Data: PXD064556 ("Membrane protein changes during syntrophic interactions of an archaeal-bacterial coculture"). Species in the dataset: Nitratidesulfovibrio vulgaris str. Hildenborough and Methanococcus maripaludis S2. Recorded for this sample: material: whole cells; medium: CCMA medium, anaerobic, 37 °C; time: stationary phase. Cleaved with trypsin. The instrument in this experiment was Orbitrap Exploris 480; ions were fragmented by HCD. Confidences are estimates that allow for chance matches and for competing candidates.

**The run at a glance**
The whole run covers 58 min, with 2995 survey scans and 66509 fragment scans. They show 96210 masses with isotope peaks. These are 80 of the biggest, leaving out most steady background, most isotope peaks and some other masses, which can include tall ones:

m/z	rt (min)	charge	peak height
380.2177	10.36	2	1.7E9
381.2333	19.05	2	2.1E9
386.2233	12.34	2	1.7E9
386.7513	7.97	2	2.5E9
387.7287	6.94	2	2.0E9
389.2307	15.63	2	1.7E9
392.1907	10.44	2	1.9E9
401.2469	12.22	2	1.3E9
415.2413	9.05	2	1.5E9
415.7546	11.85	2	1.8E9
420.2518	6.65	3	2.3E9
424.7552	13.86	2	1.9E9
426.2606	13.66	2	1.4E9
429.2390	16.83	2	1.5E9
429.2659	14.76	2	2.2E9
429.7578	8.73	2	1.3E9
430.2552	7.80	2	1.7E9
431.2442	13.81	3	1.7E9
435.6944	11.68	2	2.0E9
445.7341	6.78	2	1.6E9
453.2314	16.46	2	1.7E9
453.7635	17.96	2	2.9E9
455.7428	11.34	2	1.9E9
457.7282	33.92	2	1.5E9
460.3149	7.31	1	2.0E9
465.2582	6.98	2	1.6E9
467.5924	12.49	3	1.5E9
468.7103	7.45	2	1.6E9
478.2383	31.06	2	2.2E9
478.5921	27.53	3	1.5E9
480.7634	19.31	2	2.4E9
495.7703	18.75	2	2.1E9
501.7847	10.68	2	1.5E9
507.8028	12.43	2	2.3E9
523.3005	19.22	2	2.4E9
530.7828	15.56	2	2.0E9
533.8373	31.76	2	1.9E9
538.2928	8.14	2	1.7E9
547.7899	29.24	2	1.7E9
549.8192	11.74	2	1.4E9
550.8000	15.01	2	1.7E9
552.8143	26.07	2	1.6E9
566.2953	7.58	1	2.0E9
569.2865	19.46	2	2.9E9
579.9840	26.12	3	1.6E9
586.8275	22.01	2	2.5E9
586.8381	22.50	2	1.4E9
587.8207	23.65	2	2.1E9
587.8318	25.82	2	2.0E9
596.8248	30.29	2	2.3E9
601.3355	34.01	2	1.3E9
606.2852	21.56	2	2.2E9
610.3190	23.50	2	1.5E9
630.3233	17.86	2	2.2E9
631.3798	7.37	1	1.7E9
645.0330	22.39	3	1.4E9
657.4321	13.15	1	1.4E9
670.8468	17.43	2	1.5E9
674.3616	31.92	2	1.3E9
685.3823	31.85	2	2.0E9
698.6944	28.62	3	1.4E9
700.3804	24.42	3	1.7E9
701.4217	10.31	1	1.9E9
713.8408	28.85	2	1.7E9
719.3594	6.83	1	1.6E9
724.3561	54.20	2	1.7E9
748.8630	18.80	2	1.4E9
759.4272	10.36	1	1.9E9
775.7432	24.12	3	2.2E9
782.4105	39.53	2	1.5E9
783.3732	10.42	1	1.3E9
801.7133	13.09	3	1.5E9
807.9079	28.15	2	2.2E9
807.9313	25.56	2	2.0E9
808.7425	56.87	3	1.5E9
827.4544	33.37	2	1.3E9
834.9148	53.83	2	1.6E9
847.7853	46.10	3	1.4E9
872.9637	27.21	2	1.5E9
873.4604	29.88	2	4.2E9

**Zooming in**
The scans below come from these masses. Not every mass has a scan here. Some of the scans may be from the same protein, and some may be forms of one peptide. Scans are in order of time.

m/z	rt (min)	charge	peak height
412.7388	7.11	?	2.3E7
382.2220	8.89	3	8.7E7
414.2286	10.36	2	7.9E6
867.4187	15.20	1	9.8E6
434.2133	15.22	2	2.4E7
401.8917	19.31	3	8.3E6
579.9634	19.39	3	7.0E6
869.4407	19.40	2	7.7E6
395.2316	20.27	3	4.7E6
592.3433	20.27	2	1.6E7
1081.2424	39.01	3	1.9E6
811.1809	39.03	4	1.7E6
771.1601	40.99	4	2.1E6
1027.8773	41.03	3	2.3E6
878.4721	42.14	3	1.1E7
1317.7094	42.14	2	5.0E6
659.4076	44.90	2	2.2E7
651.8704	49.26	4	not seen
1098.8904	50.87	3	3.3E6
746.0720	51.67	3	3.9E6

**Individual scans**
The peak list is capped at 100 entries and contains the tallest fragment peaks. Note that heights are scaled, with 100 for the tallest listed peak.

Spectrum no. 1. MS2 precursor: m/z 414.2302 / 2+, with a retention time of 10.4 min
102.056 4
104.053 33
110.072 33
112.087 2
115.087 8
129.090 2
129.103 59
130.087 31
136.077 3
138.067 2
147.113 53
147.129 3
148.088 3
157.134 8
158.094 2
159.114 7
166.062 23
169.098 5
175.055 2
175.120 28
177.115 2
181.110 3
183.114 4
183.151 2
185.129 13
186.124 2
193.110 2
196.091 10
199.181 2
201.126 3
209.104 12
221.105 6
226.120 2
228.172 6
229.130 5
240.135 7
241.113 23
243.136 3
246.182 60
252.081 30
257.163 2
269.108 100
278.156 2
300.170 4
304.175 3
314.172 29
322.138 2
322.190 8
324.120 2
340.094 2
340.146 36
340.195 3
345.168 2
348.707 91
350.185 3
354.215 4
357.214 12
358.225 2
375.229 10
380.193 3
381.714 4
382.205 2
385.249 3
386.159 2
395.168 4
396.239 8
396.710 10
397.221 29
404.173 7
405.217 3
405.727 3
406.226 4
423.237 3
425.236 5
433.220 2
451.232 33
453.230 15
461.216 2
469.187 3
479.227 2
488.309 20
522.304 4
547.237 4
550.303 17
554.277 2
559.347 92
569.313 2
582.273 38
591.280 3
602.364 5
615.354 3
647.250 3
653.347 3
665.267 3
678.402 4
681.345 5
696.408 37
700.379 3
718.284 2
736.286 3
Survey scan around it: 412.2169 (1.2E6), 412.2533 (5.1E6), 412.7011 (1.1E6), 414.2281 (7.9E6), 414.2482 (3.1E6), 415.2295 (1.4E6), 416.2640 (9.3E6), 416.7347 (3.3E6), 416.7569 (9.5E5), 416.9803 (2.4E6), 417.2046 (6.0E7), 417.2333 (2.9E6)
Possible sequences:
* MHAIEVK (prob. 0.99)
What each peak is:
imm(E) 102.056
imm(M) 104.053
imm(H) 110.072
y1-H2O 129.103
y1-NH3 130.087
y1 147.113
int AI-CO 157.134
int HA-CO 181.110
int AI 185.129
int HA 209.104
y2-H2O 228.172
a2 241.113
int IE 243.136
y2 246.182
b2 269.108
int AIE 314.172
b3-H2O 322.138
int HAI 322.190
b3 340.146
y6-NH3(2+) 340.195
y6(2+) 348.707
y3-H2O 357.214
y3 375.229
a4 425.236
int HAIE 451.232
b4 453.230
y4 488.309
a5 554.277
y5 559.347
b5 582.273
a6 653.347
y6-H2O 678.402
b6 681.345
y6 696.408

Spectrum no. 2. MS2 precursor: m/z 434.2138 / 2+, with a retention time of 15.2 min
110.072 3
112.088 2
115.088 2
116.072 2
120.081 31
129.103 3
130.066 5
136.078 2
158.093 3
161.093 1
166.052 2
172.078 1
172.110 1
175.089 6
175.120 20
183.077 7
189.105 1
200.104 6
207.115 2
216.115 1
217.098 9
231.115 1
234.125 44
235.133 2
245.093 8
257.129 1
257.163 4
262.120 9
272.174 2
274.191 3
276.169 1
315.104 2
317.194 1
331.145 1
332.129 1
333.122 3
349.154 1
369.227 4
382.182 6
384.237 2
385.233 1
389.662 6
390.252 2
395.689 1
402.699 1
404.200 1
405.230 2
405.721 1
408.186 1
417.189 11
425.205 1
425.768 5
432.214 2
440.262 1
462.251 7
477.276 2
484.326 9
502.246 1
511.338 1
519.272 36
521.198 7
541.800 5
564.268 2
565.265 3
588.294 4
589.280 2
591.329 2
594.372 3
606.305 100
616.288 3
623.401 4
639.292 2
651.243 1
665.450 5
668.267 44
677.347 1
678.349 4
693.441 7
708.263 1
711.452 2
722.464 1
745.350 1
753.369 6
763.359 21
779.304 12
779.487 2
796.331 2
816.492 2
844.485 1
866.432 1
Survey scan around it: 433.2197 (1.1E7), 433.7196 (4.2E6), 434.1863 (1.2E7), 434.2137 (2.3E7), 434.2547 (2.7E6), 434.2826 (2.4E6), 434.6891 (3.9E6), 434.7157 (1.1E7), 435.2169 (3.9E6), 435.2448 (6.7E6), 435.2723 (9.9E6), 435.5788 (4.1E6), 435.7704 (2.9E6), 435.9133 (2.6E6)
Possible sequences:
* NFSGGMVR (prob. 0.99)
What each peak is:
imm(R-NH3) 112.088
imm(F) 120.081
y1-NH3 158.093
y1 175.120
int MV 231.115
a2 234.125
b2-NH3 245.093
y2-NH3 257.163
b2 262.120
y2 274.191
b3-H2O 331.145
b3-NH3 332.129
int SGGM 333.122
b3 349.154
y3 405.230
parent-H2O(2+) 425.205
y4 462.251
y5-NH3 502.246
y5 519.272
y6-H2O 588.294
y6-NH3 589.280
y6 606.305
y7 753.369
Probable second peptide in the scan: RLGLAAPHHEVLAPPR, 4+, precursor 434.26. Ions: y2 272.174, y3 369.227, y4 440.262, b5 511.338, b8 816.492

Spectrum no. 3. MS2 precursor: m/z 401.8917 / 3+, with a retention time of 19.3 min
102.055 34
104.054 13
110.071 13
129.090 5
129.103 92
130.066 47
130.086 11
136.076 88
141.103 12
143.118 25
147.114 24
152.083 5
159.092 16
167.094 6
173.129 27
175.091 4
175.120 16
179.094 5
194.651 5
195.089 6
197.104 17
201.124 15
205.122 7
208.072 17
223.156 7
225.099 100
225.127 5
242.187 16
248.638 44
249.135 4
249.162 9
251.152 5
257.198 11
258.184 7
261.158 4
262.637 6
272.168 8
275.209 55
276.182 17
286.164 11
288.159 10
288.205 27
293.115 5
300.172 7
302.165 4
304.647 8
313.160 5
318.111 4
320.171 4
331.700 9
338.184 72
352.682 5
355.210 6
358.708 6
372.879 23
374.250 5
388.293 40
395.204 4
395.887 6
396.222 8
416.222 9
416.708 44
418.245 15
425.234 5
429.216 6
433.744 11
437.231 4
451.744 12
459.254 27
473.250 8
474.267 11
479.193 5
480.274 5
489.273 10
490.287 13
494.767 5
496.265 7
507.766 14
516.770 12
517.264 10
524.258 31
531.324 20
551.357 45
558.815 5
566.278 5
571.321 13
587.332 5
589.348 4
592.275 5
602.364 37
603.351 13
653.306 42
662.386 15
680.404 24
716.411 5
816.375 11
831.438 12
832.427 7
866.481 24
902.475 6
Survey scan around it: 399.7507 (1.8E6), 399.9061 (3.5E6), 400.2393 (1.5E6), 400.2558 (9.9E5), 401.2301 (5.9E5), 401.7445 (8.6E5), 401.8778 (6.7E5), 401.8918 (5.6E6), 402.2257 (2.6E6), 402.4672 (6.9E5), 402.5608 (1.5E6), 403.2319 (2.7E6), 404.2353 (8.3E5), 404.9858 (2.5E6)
Possible sequences:
* SHIWEYIKK (prob. 0.99)
What each peak is:
imm(E) 102.055
imm(H) 110.071
y1-H2O 129.103
y1-NH3 130.086
imm(Y) 136.076
y1 147.114
imm(W) 159.092
y3(2+) 194.651
a2 197.104
int HI-CO 223.156
b2 225.099
int IK 242.187
int HI 251.152
y2-H2O 257.198
y2-NH3 258.184
b4(2+) 262.637
y2 275.209
y4(2+) 276.182
int EY 293.115
int IW 300.172
b3-H2O 320.171
y5-H2O(2+) 331.700
b3 338.184
y8(3+) 372.879
y3 388.293
parent-H2O(3+) 395.887
parent-H2O(3+)+i 396.222
y6-NH3(2+) 425.234
int IWE 429.216
y6(2+) 433.744
int HIW 437.231
int WEY 479.193
y7(2+) 490.287
b4 524.258
y4 551.357
y8(2+) 558.815
int HIWE 566.278
b5 653.306
y5-H2O 662.386
y5 680.404
b6 816.375
y6 866.481

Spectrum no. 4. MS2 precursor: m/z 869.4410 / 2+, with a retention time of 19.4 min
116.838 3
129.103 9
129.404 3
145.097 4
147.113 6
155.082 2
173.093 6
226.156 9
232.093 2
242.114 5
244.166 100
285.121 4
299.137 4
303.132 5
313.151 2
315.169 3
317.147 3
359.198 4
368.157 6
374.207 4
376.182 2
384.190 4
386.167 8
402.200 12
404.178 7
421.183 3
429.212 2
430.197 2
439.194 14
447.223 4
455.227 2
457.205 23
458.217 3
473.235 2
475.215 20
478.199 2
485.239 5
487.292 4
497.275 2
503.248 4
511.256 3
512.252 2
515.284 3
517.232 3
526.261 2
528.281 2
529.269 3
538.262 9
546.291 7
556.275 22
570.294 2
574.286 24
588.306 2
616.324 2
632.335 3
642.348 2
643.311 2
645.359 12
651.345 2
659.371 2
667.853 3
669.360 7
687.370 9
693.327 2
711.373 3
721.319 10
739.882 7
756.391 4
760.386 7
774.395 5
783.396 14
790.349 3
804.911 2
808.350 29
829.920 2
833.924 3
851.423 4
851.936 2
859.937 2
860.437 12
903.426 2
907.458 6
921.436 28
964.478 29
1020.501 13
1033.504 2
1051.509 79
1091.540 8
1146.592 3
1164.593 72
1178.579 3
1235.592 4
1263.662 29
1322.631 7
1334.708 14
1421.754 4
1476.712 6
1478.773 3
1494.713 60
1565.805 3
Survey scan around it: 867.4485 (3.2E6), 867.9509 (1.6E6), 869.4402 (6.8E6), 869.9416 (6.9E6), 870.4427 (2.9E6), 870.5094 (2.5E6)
Possible sequences:
* ATSGSAVISGFDASKDPK (prob. 0.99)
What each peak is:
y1-H2O 129.103
a2 145.097
y1 147.113
b2-H2O 155.082
b2 173.093
y2-H2O 226.156
int SGS 232.093
b3-H2O 242.114
y2 244.166
b4-H2O 299.137
int SGSA 303.132
int GSAV 315.169
b4 317.147
y3 359.198
a5 376.182
b5-H2O 386.167
int DASK 402.200
b5 404.178
a6 447.223
b6-H2O 457.205
b6 475.215
y4 487.292
y10(2+) 526.261
a7 546.291
b7-H2O 556.275
b7 574.286
y12(2+) 632.335
y6 645.359
a8 659.371
y13(2+) 667.853
b8-H2O 669.360
b8 687.370
y14(2+) 711.373
y15(2+) 739.882
b9-H2O 756.391
y7 760.386
b9 774.395
y16(2+) 783.396
y17(2+) 833.924
parent-H2O(2+) 860.437
y8 907.458
y9 964.478
y10-H2O 1033.504
y10 1051.509
y11-H2O 1146.592
y11 1164.593
y12 1263.662
y13 1334.708
b16-H2O 1476.712
b16 1494.713

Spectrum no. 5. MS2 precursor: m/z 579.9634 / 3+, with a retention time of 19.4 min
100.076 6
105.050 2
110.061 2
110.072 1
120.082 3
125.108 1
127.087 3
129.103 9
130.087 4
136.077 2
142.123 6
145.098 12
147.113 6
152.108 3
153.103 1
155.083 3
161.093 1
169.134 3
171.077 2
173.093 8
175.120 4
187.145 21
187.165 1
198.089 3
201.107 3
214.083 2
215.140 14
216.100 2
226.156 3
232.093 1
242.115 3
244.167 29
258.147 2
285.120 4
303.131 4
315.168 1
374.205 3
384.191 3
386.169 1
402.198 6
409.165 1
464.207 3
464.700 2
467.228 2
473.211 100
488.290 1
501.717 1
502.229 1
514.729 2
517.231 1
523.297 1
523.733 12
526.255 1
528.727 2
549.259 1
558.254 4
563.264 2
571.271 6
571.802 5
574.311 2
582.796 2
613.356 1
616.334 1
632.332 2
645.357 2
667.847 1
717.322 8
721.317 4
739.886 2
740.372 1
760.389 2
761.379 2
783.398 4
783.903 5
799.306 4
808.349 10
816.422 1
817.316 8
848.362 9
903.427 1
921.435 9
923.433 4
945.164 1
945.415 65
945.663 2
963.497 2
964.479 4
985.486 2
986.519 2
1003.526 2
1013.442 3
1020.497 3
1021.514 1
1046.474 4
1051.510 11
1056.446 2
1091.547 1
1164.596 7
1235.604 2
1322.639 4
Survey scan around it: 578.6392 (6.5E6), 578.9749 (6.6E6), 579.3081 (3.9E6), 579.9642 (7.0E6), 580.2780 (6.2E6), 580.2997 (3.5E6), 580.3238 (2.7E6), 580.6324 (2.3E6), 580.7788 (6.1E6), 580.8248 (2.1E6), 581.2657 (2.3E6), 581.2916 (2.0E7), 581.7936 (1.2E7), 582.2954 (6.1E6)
The same neutral mass as scan 4, at another charge and at about the same time. The peaks in common include that scan's y9, y10, y10(2+), y11, y12(2+), y13(2+), y15(2+) and y16(2+).
Possible sequences:
* ATSGSAVISGFDASKDPK (prob. 0.99)
What each peak is:
imm(F) 120.082
y1-H2O 129.103
y1-NH3 130.087
a2 145.098
y1 147.113
b2-H2O 155.083
b2 173.093
int GSA-H2O 198.089
int SGS-H2O 214.083
int GSA 216.100
y2-H2O 226.156
int SGS 232.093
b3-H2O 242.115
y2 244.167
int SAV 258.147
int SGSA 303.131
int GSAV 315.168
b5-H2O 386.169
int DASK 402.198
y10(2+) 526.255
y5 574.311
y11(2+) 582.796
y12(2+) 632.332
y6 645.357
y13(2+) 667.847
y15(2+) 739.886
y7 760.389
y16(2+) 783.398
y16(2+)+i 783.903
y9 964.479
y10 1051.510
y11 1164.596

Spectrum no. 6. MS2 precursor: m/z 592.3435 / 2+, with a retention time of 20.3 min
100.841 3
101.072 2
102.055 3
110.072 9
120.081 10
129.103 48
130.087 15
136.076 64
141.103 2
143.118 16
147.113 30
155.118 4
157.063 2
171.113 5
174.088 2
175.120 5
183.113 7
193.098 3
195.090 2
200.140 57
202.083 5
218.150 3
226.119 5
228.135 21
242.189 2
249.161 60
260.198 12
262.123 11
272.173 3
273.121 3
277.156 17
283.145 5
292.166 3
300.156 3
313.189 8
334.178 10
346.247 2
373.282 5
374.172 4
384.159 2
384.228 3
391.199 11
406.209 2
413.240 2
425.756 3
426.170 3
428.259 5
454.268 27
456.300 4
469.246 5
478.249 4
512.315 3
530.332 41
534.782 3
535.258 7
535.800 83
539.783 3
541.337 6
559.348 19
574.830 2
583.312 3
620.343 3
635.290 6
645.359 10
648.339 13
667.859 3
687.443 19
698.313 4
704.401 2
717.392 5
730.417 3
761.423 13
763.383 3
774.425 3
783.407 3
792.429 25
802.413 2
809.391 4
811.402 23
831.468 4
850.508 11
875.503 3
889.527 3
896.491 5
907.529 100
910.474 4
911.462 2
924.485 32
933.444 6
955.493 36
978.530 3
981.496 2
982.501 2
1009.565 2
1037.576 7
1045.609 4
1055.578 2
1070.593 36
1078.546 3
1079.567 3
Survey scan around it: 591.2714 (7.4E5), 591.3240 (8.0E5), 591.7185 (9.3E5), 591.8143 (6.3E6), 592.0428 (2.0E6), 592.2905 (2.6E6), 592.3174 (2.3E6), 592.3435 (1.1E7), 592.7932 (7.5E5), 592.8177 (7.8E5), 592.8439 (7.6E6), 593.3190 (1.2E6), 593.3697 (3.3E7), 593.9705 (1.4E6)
Possible sequences:
* IYGYKGEILK (prob. 0.99)
What each peak is:
imm(E) 102.055
y1-H2O 129.103
y1-NH3 130.087
imm(Y) 136.076
y1 147.113
y2-H2O 242.189
a2 249.161
y2 260.198
b2 277.156
int YK 292.166
int GEI 300.156
b3 334.178
y3 373.282
int YGY 384.159
b7(2+) 406.209
int GEIL 413.240
y7(2+) 425.756
y8(2+) 454.268
y9(2+) 535.800
y5-H2O 541.337
y5 559.348
y6 687.443
a7 783.407
b7 811.402
y7 850.508
a8 896.491
y8 907.529
b8 924.485
b9 1037.576
y9 1070.593
Probable second peptide in the scan: NLYFDPSKAK, 2+, precursor 591.81. Ions: y2 218.150, b2 228.135, y3 346.247, b3 391.199, y5 530.332, y6 645.359, y7 792.429, y8 955.493

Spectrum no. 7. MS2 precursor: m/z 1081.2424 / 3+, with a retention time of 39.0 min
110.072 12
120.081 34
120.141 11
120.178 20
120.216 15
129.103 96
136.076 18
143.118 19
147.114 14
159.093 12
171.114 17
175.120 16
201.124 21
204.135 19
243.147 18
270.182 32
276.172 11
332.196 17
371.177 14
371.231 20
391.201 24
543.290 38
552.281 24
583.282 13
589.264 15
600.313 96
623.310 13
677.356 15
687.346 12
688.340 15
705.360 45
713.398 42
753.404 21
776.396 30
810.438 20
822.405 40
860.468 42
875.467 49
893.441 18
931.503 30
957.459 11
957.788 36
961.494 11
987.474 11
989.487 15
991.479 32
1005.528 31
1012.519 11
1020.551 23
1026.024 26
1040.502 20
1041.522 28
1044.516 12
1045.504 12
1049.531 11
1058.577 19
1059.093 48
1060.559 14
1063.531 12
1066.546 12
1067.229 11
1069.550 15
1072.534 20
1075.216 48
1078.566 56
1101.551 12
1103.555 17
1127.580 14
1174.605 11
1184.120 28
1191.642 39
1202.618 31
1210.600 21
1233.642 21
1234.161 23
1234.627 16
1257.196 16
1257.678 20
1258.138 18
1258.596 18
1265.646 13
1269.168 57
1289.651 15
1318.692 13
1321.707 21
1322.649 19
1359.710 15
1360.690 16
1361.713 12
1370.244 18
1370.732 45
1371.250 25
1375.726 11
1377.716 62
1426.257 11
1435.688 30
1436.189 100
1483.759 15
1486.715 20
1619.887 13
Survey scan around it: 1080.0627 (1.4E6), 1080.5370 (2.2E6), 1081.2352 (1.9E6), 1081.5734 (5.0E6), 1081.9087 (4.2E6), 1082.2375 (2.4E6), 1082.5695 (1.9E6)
Possible sequences:
* KFDTNVAVNNVSFSVNKGEIFAFLGPNGAGK (prob. 0.90)
What each peak is:
imm(F) 120.081
y1-H2O 129.103
int VA-CO 143.118
y1 147.114
int VA 171.114
y2 204.135
int NK 243.147
int VAV 270.182
b2 276.172
y4 332.196
b3 391.201
y6 543.290
b10(2+) 552.281
y7-NH3 583.282
b5-NH3 589.264
y7 600.313
b6-H2O 687.346
b6-NH3 688.340
b6 705.360
y8 713.398
y15(2+) 753.404
b7 776.396
y16(2+) 810.438
y9 860.468
b8 875.467
y10 931.503
b18(2+) 961.494
y20(2+) 1020.551
b19(2+) 1026.024
parent-H2O(3+) 1075.216
y11 1078.566
b10 1103.555
y23(2+) 1184.120
y12 1191.642
b11 1202.618
y24(2+) 1233.642
y25(2+) 1269.168
b12 1289.651
y26(2+) 1318.692
b24(2+) 1321.707
y14-H2O 1359.710
y14-NH3 1360.690
y27(2+) 1375.726
y14 1377.716
y28(2+) 1426.257
y29(2+) 1483.759

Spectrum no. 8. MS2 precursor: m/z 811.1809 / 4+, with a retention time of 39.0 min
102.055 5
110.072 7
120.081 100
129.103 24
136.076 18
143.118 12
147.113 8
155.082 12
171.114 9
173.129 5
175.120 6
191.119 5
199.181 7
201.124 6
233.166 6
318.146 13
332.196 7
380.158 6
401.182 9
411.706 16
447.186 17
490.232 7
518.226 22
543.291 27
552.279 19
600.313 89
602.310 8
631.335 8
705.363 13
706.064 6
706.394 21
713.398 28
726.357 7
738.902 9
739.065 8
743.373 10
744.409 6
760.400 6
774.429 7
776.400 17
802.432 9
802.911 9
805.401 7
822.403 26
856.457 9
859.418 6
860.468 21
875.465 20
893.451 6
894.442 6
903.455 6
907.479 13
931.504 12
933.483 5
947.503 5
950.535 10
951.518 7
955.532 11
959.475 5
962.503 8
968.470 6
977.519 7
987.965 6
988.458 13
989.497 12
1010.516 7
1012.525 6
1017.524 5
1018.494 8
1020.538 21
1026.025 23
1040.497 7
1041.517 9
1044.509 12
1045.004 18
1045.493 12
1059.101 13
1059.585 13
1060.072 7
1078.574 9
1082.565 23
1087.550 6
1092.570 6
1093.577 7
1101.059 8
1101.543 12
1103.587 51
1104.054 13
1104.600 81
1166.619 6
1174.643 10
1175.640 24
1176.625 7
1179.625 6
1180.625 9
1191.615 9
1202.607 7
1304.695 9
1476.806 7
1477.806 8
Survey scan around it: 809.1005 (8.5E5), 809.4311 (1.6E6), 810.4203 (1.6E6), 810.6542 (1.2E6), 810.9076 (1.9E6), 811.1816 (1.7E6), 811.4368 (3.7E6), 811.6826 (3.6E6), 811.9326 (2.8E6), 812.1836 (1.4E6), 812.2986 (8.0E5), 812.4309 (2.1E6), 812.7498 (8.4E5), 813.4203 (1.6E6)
Same neutral mass as scan 7, in a different charge state and at about the same time. The peaks in common include that scan's y4, y6, y7, y8, y9, y10, y11 and y20(2+).
Possible sequences:
* KFDTNVAVNNVSFSVNKGEIFAFLGPNGAGK (prob. 0.99)
What each peak is:
imm(E) 102.055
imm(F) 120.081
y1-H2O 129.103
y1 147.113
y4 332.196
y6 543.291
b10(2+) 552.279
y7 600.313
b6 705.363
y8 713.398
y15-H2O(2+) 744.409
b7 776.400
b15-H2O(2+) 802.911
y9 860.468
b8 875.465
y10 931.504
b9 989.497
y20(2+) 1020.538
b19(2+) 1026.025
y11 1078.574
b20(2+) 1082.565
y12-NH3 1174.643
b22(2+) 1191.615
b11 1202.607

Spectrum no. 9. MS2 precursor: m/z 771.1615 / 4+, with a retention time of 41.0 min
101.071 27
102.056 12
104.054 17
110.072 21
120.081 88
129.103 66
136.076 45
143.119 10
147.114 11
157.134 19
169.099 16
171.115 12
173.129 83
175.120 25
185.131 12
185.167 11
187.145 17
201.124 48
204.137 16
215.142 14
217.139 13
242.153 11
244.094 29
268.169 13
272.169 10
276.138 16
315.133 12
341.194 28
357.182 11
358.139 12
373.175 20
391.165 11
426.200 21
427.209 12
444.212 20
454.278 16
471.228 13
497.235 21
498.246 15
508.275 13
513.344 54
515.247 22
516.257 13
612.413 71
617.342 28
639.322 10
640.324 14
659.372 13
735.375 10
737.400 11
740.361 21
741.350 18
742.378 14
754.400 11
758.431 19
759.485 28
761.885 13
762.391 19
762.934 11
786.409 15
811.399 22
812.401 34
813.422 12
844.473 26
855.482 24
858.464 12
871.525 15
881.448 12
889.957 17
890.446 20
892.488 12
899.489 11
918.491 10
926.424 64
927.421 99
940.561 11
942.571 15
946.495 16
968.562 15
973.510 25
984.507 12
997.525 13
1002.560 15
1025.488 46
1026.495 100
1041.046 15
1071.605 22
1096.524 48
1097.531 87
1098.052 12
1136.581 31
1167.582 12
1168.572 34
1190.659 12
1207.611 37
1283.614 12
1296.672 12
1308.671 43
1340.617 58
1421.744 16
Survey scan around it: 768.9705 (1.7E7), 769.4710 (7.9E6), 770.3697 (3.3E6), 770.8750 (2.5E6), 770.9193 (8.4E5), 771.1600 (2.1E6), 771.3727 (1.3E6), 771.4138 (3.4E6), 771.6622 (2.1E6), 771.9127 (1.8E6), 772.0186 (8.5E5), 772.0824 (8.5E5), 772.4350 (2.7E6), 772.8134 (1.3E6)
Possible sequences:
* KTIGIVFQDSTLDNQLTAYENLYIHGK (prob. 0.99)
What each peak is:
imm(Q) 101.071
imm(E) 102.056
imm(H) 110.072
imm(F) 120.081
y1-H2O 129.103
imm(Y) 136.076
y1 147.114
y2 204.137
y3 341.194
int ENL 357.182
int DNQ 358.139
int FQD 391.165
y4 454.278
b5 513.344
b6 612.413
y5 617.342
b7 759.485
y7 844.473
y15-NH3(2+) 881.448
y15(2+) 889.957
y16(2+) 946.495
y8 973.510
b9 1002.560
b10-H2O 1071.605
y19(2+) 1098.052
y9 1136.581
b21-H2O(2+) 1167.582
b11 1190.659
y10 1207.611
y11 1308.671
y12 1421.744
Probable second peptide in the scan: SLGDAAVDATMFWR, 2+, precursor 770.37. Ions: y1 175.120, b2 201.124, b4 373.175, b5 444.212, b6 515.247, y5 740.361, y6 811.399, y7 926.424, y8 1025.488

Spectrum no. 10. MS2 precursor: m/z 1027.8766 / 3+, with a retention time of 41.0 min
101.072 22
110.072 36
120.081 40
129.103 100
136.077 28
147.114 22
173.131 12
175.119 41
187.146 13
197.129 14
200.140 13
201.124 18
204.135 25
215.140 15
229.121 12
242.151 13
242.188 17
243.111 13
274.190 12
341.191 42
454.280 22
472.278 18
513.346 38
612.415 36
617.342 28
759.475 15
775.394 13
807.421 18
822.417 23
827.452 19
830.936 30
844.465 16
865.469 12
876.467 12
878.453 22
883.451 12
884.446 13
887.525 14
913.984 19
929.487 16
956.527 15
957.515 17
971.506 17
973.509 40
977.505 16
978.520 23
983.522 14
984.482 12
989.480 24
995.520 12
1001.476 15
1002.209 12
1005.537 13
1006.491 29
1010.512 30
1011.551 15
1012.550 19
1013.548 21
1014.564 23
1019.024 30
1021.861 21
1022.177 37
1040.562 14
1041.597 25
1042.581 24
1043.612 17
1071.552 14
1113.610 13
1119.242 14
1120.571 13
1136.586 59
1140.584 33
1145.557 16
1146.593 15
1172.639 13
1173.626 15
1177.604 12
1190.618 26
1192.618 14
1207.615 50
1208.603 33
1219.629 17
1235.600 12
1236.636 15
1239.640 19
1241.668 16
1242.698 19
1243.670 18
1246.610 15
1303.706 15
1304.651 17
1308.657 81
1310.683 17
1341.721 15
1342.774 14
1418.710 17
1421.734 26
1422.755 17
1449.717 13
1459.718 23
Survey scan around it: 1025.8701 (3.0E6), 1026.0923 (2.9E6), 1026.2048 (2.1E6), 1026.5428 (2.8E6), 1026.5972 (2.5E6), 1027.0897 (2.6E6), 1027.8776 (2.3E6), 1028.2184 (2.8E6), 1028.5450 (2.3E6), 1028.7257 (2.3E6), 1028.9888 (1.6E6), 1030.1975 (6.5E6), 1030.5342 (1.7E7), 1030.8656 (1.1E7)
Same neutral mass as scan 9, in a different charge state and at about the same time. Recurring here: scan 9's y4, y5, y7, y8, y9, y10, y11 and y12.
Possible sequences:
* KTIGIVFQDSTLDNQLTAYENLYIHGK (prob. 0.99)
What each peak is:
imm(Q) 101.072
imm(H) 110.072
imm(F) 120.081
y1-H2O 129.103
imm(Y) 136.077
y1 147.114
int TI-CO 187.146
int TI-H2O 197.129
int LD-CO 201.124
y2 204.135
int TI 215.140
int LD 229.121
int QL 242.151
int NQ 243.111
y3 341.191
y4 454.280
b5 513.346
b6 612.415
y5 617.342
b7 759.475
y13(2+) 775.394
b15-NH3(2+) 822.417
y7-NH3 827.452
b15(2+) 830.936
y7 844.465
b16-H2O(2+) 878.453
b8 887.525
b17-NH3(2+) 929.487
y8 973.509
parent-H2O(3+) 1021.861
parent-NH3(3+) 1022.177
y9 1136.586
b11-H2O 1172.639
b11-NH3 1173.626
b11 1190.618
y10 1207.615
y21(2+) 1235.600
b12 1303.706
y11 1308.657
y12 1421.734
b26-NH3(2+) 1459.718

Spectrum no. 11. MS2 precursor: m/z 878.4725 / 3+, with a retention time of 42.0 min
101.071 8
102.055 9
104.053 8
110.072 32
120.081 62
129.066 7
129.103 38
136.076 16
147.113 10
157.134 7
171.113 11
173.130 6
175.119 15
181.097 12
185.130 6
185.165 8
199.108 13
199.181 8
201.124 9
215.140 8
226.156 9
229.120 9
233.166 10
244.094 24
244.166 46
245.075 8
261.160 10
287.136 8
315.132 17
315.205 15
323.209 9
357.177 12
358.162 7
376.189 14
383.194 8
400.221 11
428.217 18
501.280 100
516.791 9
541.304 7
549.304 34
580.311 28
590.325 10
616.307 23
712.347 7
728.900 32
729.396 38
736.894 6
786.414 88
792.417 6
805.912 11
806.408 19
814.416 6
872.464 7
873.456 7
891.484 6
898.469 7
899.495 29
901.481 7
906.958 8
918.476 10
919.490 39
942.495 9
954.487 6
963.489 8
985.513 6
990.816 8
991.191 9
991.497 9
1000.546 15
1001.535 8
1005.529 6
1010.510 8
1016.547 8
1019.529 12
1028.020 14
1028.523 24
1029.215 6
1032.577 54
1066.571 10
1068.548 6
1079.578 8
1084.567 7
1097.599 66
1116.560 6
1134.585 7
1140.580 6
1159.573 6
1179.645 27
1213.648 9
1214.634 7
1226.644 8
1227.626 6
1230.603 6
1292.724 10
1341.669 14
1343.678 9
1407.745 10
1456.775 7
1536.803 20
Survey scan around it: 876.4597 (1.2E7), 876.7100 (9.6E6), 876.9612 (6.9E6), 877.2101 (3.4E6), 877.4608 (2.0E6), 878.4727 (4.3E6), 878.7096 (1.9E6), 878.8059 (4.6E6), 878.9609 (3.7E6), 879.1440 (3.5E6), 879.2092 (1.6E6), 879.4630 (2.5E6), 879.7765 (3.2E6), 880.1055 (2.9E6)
Possible sequences:
* SLIHEPEILFLDEPTIGLDPQTR (prob. 0.99)
What each peak is:
imm(Q) 101.071
imm(E) 102.055
imm(H) 110.072
imm(F) 120.081
int IG 171.113
a2 173.130
y1 175.119
int PT-H2O 181.097
int PT 199.108
b2 201.124
int TI 215.140
int LD 229.120
int LF-CO 233.166
int LF 261.160
int LDE 358.162
int FLD 376.189
int GLDP 383.194
y4 501.280
b9(2+) 516.791
y10(2+) 549.304
b5 580.311
b10(2+) 590.325
y5 616.307
y6 729.396
y7 786.414
y14-H2O(2+) 792.417
b7 806.408
parent-H2O(3+) 872.464
y8 899.495
b8-H2O 901.481
b8 919.490
y9 1000.546
b9 1032.577
y10 1097.599
b10 1179.645
y11 1226.644
b11 1292.724
y12 1341.669
b13 1536.803

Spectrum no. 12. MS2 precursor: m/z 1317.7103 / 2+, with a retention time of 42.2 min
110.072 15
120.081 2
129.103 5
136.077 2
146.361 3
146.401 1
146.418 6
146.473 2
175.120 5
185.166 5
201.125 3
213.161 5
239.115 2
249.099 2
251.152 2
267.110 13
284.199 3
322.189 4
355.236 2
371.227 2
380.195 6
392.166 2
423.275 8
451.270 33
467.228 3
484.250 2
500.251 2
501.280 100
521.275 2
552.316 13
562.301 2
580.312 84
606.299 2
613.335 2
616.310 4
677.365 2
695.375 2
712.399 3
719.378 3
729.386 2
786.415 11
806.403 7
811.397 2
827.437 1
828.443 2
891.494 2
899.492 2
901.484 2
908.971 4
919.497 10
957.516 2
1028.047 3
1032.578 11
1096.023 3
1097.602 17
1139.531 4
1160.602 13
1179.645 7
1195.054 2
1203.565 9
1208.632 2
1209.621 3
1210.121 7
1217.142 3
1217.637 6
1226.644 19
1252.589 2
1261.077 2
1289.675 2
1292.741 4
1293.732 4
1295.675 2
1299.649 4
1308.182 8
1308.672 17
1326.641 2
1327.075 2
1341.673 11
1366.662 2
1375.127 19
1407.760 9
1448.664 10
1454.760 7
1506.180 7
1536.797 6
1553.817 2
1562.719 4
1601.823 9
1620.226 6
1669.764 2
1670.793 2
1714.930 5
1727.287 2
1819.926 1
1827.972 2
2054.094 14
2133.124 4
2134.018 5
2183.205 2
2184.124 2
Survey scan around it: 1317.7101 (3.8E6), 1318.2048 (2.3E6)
Possible sequences:
* SLIHEPEILFLDEPTIGLDPQTR as its M+1 isotope (prob. 0.99)
What each peak is:
imm(H) 110.072
imm(F) 120.081
y1 175.120
b2 201.125
int HE-CO 239.115
int HE-H2O 249.099
int IH 251.152
int HE 267.110
int IGL 284.199
int IHE 380.195
a4 423.275
b4 451.270
y4-NH3 484.250
y4 501.280
a5 552.316
b5-H2O 562.301
b5 580.312
y5 616.310
b6 677.365
b12-H2O(2+) 695.375
y6 729.386
y7 786.415
b7 806.403
a8 891.494
y8 899.492
b8-H2O 901.484
b8 919.497
b9 1032.578
y10 1097.602
y20(2+) 1160.602
b10 1179.645
y11-H2O 1208.632
y11-NH3 1209.621
y21(2+) 1217.142
y21(2+)+i 1217.637
y11 1226.644
b11 1292.741
y12 1341.673
b12 1407.760
y13 1454.760
b13 1536.797
y14 1601.823
y18 2054.094
b19 2133.124

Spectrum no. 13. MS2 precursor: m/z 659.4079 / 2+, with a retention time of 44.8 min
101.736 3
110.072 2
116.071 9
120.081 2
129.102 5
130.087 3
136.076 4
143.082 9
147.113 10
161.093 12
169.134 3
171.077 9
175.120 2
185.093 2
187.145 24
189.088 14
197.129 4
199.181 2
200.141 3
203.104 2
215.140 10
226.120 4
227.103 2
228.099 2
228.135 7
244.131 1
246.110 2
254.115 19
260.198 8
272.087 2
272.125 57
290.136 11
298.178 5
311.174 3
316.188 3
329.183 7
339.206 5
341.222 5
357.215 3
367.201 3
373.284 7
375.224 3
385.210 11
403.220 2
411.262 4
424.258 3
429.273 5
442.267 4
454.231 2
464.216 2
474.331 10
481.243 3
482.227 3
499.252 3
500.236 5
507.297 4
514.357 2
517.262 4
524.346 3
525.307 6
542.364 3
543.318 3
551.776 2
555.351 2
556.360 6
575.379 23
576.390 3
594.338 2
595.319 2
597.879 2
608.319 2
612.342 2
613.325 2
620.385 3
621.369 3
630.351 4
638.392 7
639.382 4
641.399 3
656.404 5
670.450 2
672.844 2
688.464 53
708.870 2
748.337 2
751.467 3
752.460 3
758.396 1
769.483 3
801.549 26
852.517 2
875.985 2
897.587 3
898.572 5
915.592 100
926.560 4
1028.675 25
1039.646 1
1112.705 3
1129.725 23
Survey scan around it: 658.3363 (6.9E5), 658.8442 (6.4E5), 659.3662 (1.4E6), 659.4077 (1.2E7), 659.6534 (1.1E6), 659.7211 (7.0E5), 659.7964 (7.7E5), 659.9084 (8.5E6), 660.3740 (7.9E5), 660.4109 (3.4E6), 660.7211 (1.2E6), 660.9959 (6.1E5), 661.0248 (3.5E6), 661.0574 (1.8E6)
Possible sequences:
* STTINILTTLLK (prob. 0.99)
What each peak is:
y1-H2O 129.102
y1-NH3 130.087
y1 147.113
a2 161.093
b2-H2O 171.077
int TT-H2O 185.093
int TI-CO 187.145
b2 189.088
int TI-H2O 197.129
int IN-CO 200.141
int TT 203.104
int TI 215.140
int IN 228.135
y2 260.198
b3-H2O 272.125
b3 290.136
int TTI-H2O 298.178
int TIN-H2O 311.174
int TTI 316.188
int TIN 329.183
int INI 341.222
y3 373.284
a4 375.224
b4-H2O 385.210
b4 403.220
int ILTT 429.273
int TINI 442.267
y4 474.331
b5-H2O 499.252
b5-NH3 500.236
b5 517.262
y10-H2O(2+) 556.360
y5 575.379
b6-H2O 612.342
b6-NH3 613.325
b6 630.351
y6-H2O 670.450
y6 688.464
y7 801.549
y8-H2O 897.587
y8-NH3 898.572
y8 915.592
y9 1028.675
y10-NH3 1112.705
y10 1129.725

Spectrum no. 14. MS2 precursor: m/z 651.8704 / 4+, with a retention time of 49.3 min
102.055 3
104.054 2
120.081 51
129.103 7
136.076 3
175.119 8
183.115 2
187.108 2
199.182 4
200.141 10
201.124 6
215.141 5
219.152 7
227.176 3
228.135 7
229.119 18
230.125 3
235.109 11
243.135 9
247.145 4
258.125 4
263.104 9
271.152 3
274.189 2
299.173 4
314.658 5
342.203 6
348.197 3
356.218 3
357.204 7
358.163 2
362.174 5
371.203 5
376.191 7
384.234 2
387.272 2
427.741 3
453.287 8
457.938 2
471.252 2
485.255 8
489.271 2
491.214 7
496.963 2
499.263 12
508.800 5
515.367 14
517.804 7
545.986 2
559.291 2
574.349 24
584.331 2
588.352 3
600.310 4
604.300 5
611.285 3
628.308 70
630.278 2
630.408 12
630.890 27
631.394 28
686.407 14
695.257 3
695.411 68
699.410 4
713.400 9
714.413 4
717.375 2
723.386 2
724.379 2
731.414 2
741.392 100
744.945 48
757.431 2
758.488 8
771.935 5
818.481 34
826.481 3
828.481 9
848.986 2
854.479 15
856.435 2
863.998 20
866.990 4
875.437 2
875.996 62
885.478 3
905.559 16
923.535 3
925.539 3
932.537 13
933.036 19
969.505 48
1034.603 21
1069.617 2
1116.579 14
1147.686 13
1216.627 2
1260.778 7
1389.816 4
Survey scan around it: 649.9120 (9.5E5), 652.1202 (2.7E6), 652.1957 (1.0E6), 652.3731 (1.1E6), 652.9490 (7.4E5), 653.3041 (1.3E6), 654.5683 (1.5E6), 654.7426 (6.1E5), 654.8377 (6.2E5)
Possible sequences:
* NRIDELLDFVELLEFKDKIVR (prob. 0.99)
What each peak is:
imm(E) 102.055
imm(F) 120.081
y1 175.119
int LL-CO 199.182
int ID-CO 201.124
int EL-CO 215.141
int FV-CO 219.152
int LL 227.176
int ID 229.119
int ID+i 230.125
int DF-CO 235.109
int EL 243.135
int FV 247.145
int DF 263.104
b2 271.152
y2 274.189
b5(2+) 314.658
int LLD 342.203
int ELL 356.218
int IDE 358.163
int DFV 362.174
b6(2+) 371.203
int LDF 376.191
b3 384.234
y3 387.272
b7(2+) 427.741
y7(2+) 453.287
b8(2+) 485.255
int LLDF 489.271
int DFVE 491.214
y12(3+) 496.963
b4 499.263
y8-H2O(2+) 508.800
y4 515.367
y8(2+) 517.804
y13(3+) 545.986
y9(2+) 574.349
y14(3+) 584.331
a5 600.310
b5-NH3 611.285
b5 628.308
y10(2+) 630.890
y10(2+)+i 631.394
y11-H2O(2+) 686.407
y11(2+) 695.411
a6 713.400
b6-H2O 723.386
b6 741.392
y12(2+) 744.945
y6 758.488
y13(2+) 818.481
a7 826.481
b7 854.479
y14-H2O(2+) 866.990
y14(2+) 875.996
y7 905.559
y15-H2O(2+) 923.535
y15(2+) 932.537
y15(2+)+i 933.036
b8 969.505
y8 1034.603
b9 1116.579
y9 1147.686
y10 1260.778
y11 1389.816

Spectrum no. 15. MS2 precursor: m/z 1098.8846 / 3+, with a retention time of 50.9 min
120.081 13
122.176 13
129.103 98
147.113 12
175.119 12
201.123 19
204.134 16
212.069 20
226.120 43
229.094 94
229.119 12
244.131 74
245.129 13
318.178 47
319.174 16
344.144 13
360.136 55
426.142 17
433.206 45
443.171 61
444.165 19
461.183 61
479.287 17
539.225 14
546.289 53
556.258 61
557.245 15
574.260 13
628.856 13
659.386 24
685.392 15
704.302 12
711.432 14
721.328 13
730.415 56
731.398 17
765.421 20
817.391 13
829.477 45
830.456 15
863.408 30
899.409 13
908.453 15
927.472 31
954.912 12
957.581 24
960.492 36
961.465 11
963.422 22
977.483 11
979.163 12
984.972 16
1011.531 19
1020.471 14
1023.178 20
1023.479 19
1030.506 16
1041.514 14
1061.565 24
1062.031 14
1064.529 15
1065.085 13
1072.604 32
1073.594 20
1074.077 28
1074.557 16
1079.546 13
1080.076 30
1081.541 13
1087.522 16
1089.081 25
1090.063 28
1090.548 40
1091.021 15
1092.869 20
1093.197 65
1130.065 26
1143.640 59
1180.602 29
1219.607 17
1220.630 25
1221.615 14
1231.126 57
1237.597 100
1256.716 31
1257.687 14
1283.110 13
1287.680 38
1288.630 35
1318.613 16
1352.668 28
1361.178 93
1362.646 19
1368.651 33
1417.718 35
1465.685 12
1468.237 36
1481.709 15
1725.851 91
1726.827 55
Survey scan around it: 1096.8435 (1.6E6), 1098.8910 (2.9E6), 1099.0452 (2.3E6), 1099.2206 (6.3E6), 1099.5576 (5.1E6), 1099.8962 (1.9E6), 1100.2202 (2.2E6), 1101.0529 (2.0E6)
Possible sequences:
* NNMTIFLTTHYMEEAELLADKVAIIDNGK (prob. 0.90)
What each peak is:
imm(F) 120.081
y1-H2O 129.103
y1 147.113
int ID-CO 201.123
y2 204.134
b2-NH3 212.069
b2 229.094
int ID 229.119
int DK 244.131
y3 318.178
b3 360.136
y4 433.206
b4-H2O 443.171
b4 461.183
y9(2+) 479.287
y5 546.289
b5-H2O 556.258
b5-NH3 557.245
b5 574.260
y12(2+) 628.856
b6-NH3 704.302
b6 721.328
y7 730.415
b7-NH3 817.391
y8 829.477
b16-NH3(2+) 954.912
y9 957.581
b16(2+) 963.422
y10 1072.604
parent-H2O(3+) 1092.869
parent-NH3(3+) 1093.197
y20(2+) 1130.065
y11 1143.640
y21(2+) 1180.602
y22(2+) 1231.126
y12 1256.716
b22(2+) 1283.110
y23(2+) 1287.680
b11-H2O 1318.613
y24-NH3(2+) 1352.668
y24(2+) 1361.178
y25(2+) 1417.718
y26(2+) 1468.237

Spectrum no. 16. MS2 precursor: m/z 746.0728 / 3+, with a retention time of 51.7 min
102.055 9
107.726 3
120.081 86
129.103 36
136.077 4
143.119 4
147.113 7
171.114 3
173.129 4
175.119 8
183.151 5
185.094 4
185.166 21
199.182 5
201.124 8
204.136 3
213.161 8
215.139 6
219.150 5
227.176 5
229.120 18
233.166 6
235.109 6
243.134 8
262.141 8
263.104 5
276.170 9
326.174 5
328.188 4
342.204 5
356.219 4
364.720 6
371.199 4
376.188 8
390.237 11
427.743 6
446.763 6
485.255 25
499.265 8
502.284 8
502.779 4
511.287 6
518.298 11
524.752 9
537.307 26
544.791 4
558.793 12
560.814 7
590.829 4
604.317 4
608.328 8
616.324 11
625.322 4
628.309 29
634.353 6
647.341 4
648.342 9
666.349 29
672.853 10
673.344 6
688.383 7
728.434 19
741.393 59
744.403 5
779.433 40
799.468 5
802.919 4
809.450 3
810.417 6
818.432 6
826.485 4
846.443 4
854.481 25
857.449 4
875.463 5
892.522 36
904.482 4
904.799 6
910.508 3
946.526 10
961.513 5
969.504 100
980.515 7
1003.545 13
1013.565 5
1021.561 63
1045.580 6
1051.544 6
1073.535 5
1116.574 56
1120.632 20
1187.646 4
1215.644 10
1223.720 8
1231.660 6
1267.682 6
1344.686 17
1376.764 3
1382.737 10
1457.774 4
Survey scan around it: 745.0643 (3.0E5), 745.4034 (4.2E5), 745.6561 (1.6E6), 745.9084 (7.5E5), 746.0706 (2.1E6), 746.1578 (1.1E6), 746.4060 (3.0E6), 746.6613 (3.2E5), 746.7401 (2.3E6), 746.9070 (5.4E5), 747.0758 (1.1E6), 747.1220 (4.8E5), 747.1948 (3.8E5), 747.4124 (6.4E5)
Relative to scan 14, this peptide measures about 368.26 Da lighter. Shared peaks include that scan's b5, b6, b6(2+), b7, b7(2+), b8, b8(2+) and b9. Shifted by that mass: scan 14's y4 to 147.113 (y1 here), y6 to 390.237 (y3 here), y7 to 537.307 (y4 here), y8 to 666.349 (y5 here), y9 to 779.433 (y6 here).
Possible sequences:
* NRIDELLDFVELLEFKDK (prob. 0.99)
What each peak is:
imm(E) 102.055
imm(F) 120.081
y1-H2O 129.103
y1 147.113
int LL-CO 199.182
int ID-CO 201.124
int EL-CO 215.139
int LL 227.176
int ID 229.120
int DF-CO 235.109
int EL 243.134
y2 262.141
int DF 263.104
int FK 276.170
int LLD 342.204
int ELL 356.219
b6(2+) 371.199
int LDF 376.188
y3 390.237
b7(2+) 427.743
y7(2+) 446.763
b8(2+) 485.255
b4 499.265
y8-H2O(2+) 502.284
y8(2+) 511.287
int LEFK 518.298
y4 537.307
b9(2+) 558.793
y9(2+) 560.814
b10(2+) 608.328
b5 628.309
y10(2+) 634.353
y5-H2O 648.342
y5 666.349
b11(2+) 672.853
b6 741.393
y6 779.433
a7 826.485
b7 854.481
y7 892.522
b8 969.504
y8-H2O 1003.545
y8 1021.561
b9 1116.574
y9 1120.632
a10 1187.646
b10 1215.644
b11 1344.686
y11 1382.737
b12 1457.774

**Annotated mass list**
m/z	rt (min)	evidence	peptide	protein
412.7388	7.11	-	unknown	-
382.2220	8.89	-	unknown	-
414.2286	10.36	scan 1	MHAIEVK	ABC transporter ATP binding protein family member (Q6M0V1)
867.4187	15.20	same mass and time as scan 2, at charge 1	NFSGGMVR	ABC transporter ATP binding protein family member (Q6M0V1)
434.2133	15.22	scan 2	NFSGGMVR	ABC transporter ATP binding protein family member (Q6M0V1)
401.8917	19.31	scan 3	SHIWEYIKK	ABC transporter ATP binding protein family member (Q6M0V1)
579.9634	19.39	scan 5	ATSGSAVISGFDASKDPK	ABC transporter ATP binding protein family member (Q6M0V1)
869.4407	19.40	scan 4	ATSGSAVISGFDASKDPK	ABC transporter ATP binding protein family member (Q6M0V1)
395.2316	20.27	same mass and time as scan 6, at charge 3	IYGYKGEILK	ABC transporter ATP binding protein family member (Q6M0V1)
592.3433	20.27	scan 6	IYGYKGEILK	ABC transporter ATP binding protein family member (Q6M0V1)
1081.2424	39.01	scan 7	KFDTNVAVNNVSFSVNKGEIFAFLGPNGAGK	ABC transporter ATP binding protein family member (Q6M0V1)
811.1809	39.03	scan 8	KFDTNVAVNNVSFSVNKGEIFAFLGPNGAGK	ABC transporter ATP binding protein family member (Q6M0V1)
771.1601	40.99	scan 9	KTIGIVFQDSTLDNQLTAYENLYIHGK	ABC transporter ATP binding protein family member (Q6M0V1)
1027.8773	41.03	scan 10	KTIGIVFQDSTLDNQLTAYENLYIHGK	ABC transporter ATP binding protein family member (Q6M0V1)
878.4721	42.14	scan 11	SLIHEPEILFLDEPTIGLDPQTR	ABC transporter ATP binding protein family member (Q6M0V1)
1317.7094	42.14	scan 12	SLIHEPEILFLDEPTIGLDPQTR as its M+1 isotope	ABC transporter ATP binding protein family member (Q6M0V1)
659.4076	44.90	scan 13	STTINILTTLLK	ABC transporter ATP binding protein family member (Q6M0V1)
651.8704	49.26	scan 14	NRIDELLDFVELLEFKDKIVR	ABC transporter ATP binding protein family member (Q6M0V1)
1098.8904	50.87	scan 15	NNMTIFLTTHYMEEAELLADKVAIIDNGK	ABC transporter ATP binding protein family member (Q6M0V1)
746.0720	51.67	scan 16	NRIDELLDFVELLEFKDK	ABC transporter ATP binding protein family member (Q6M0V1)

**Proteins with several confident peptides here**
- Scans 1, 2, 3, 4, 5, 6, 7, 8, 9, 10, 11, 12, 13, 14, 15 and 16: 12 peptides of ABC transporter ATP binding protein family member (MMP0167, Q6M0V1, Methanococcus maripaludis). These scans cover residues 1-7, 12-72, 76-141, 148-179 and 184-212 of its 322 residues.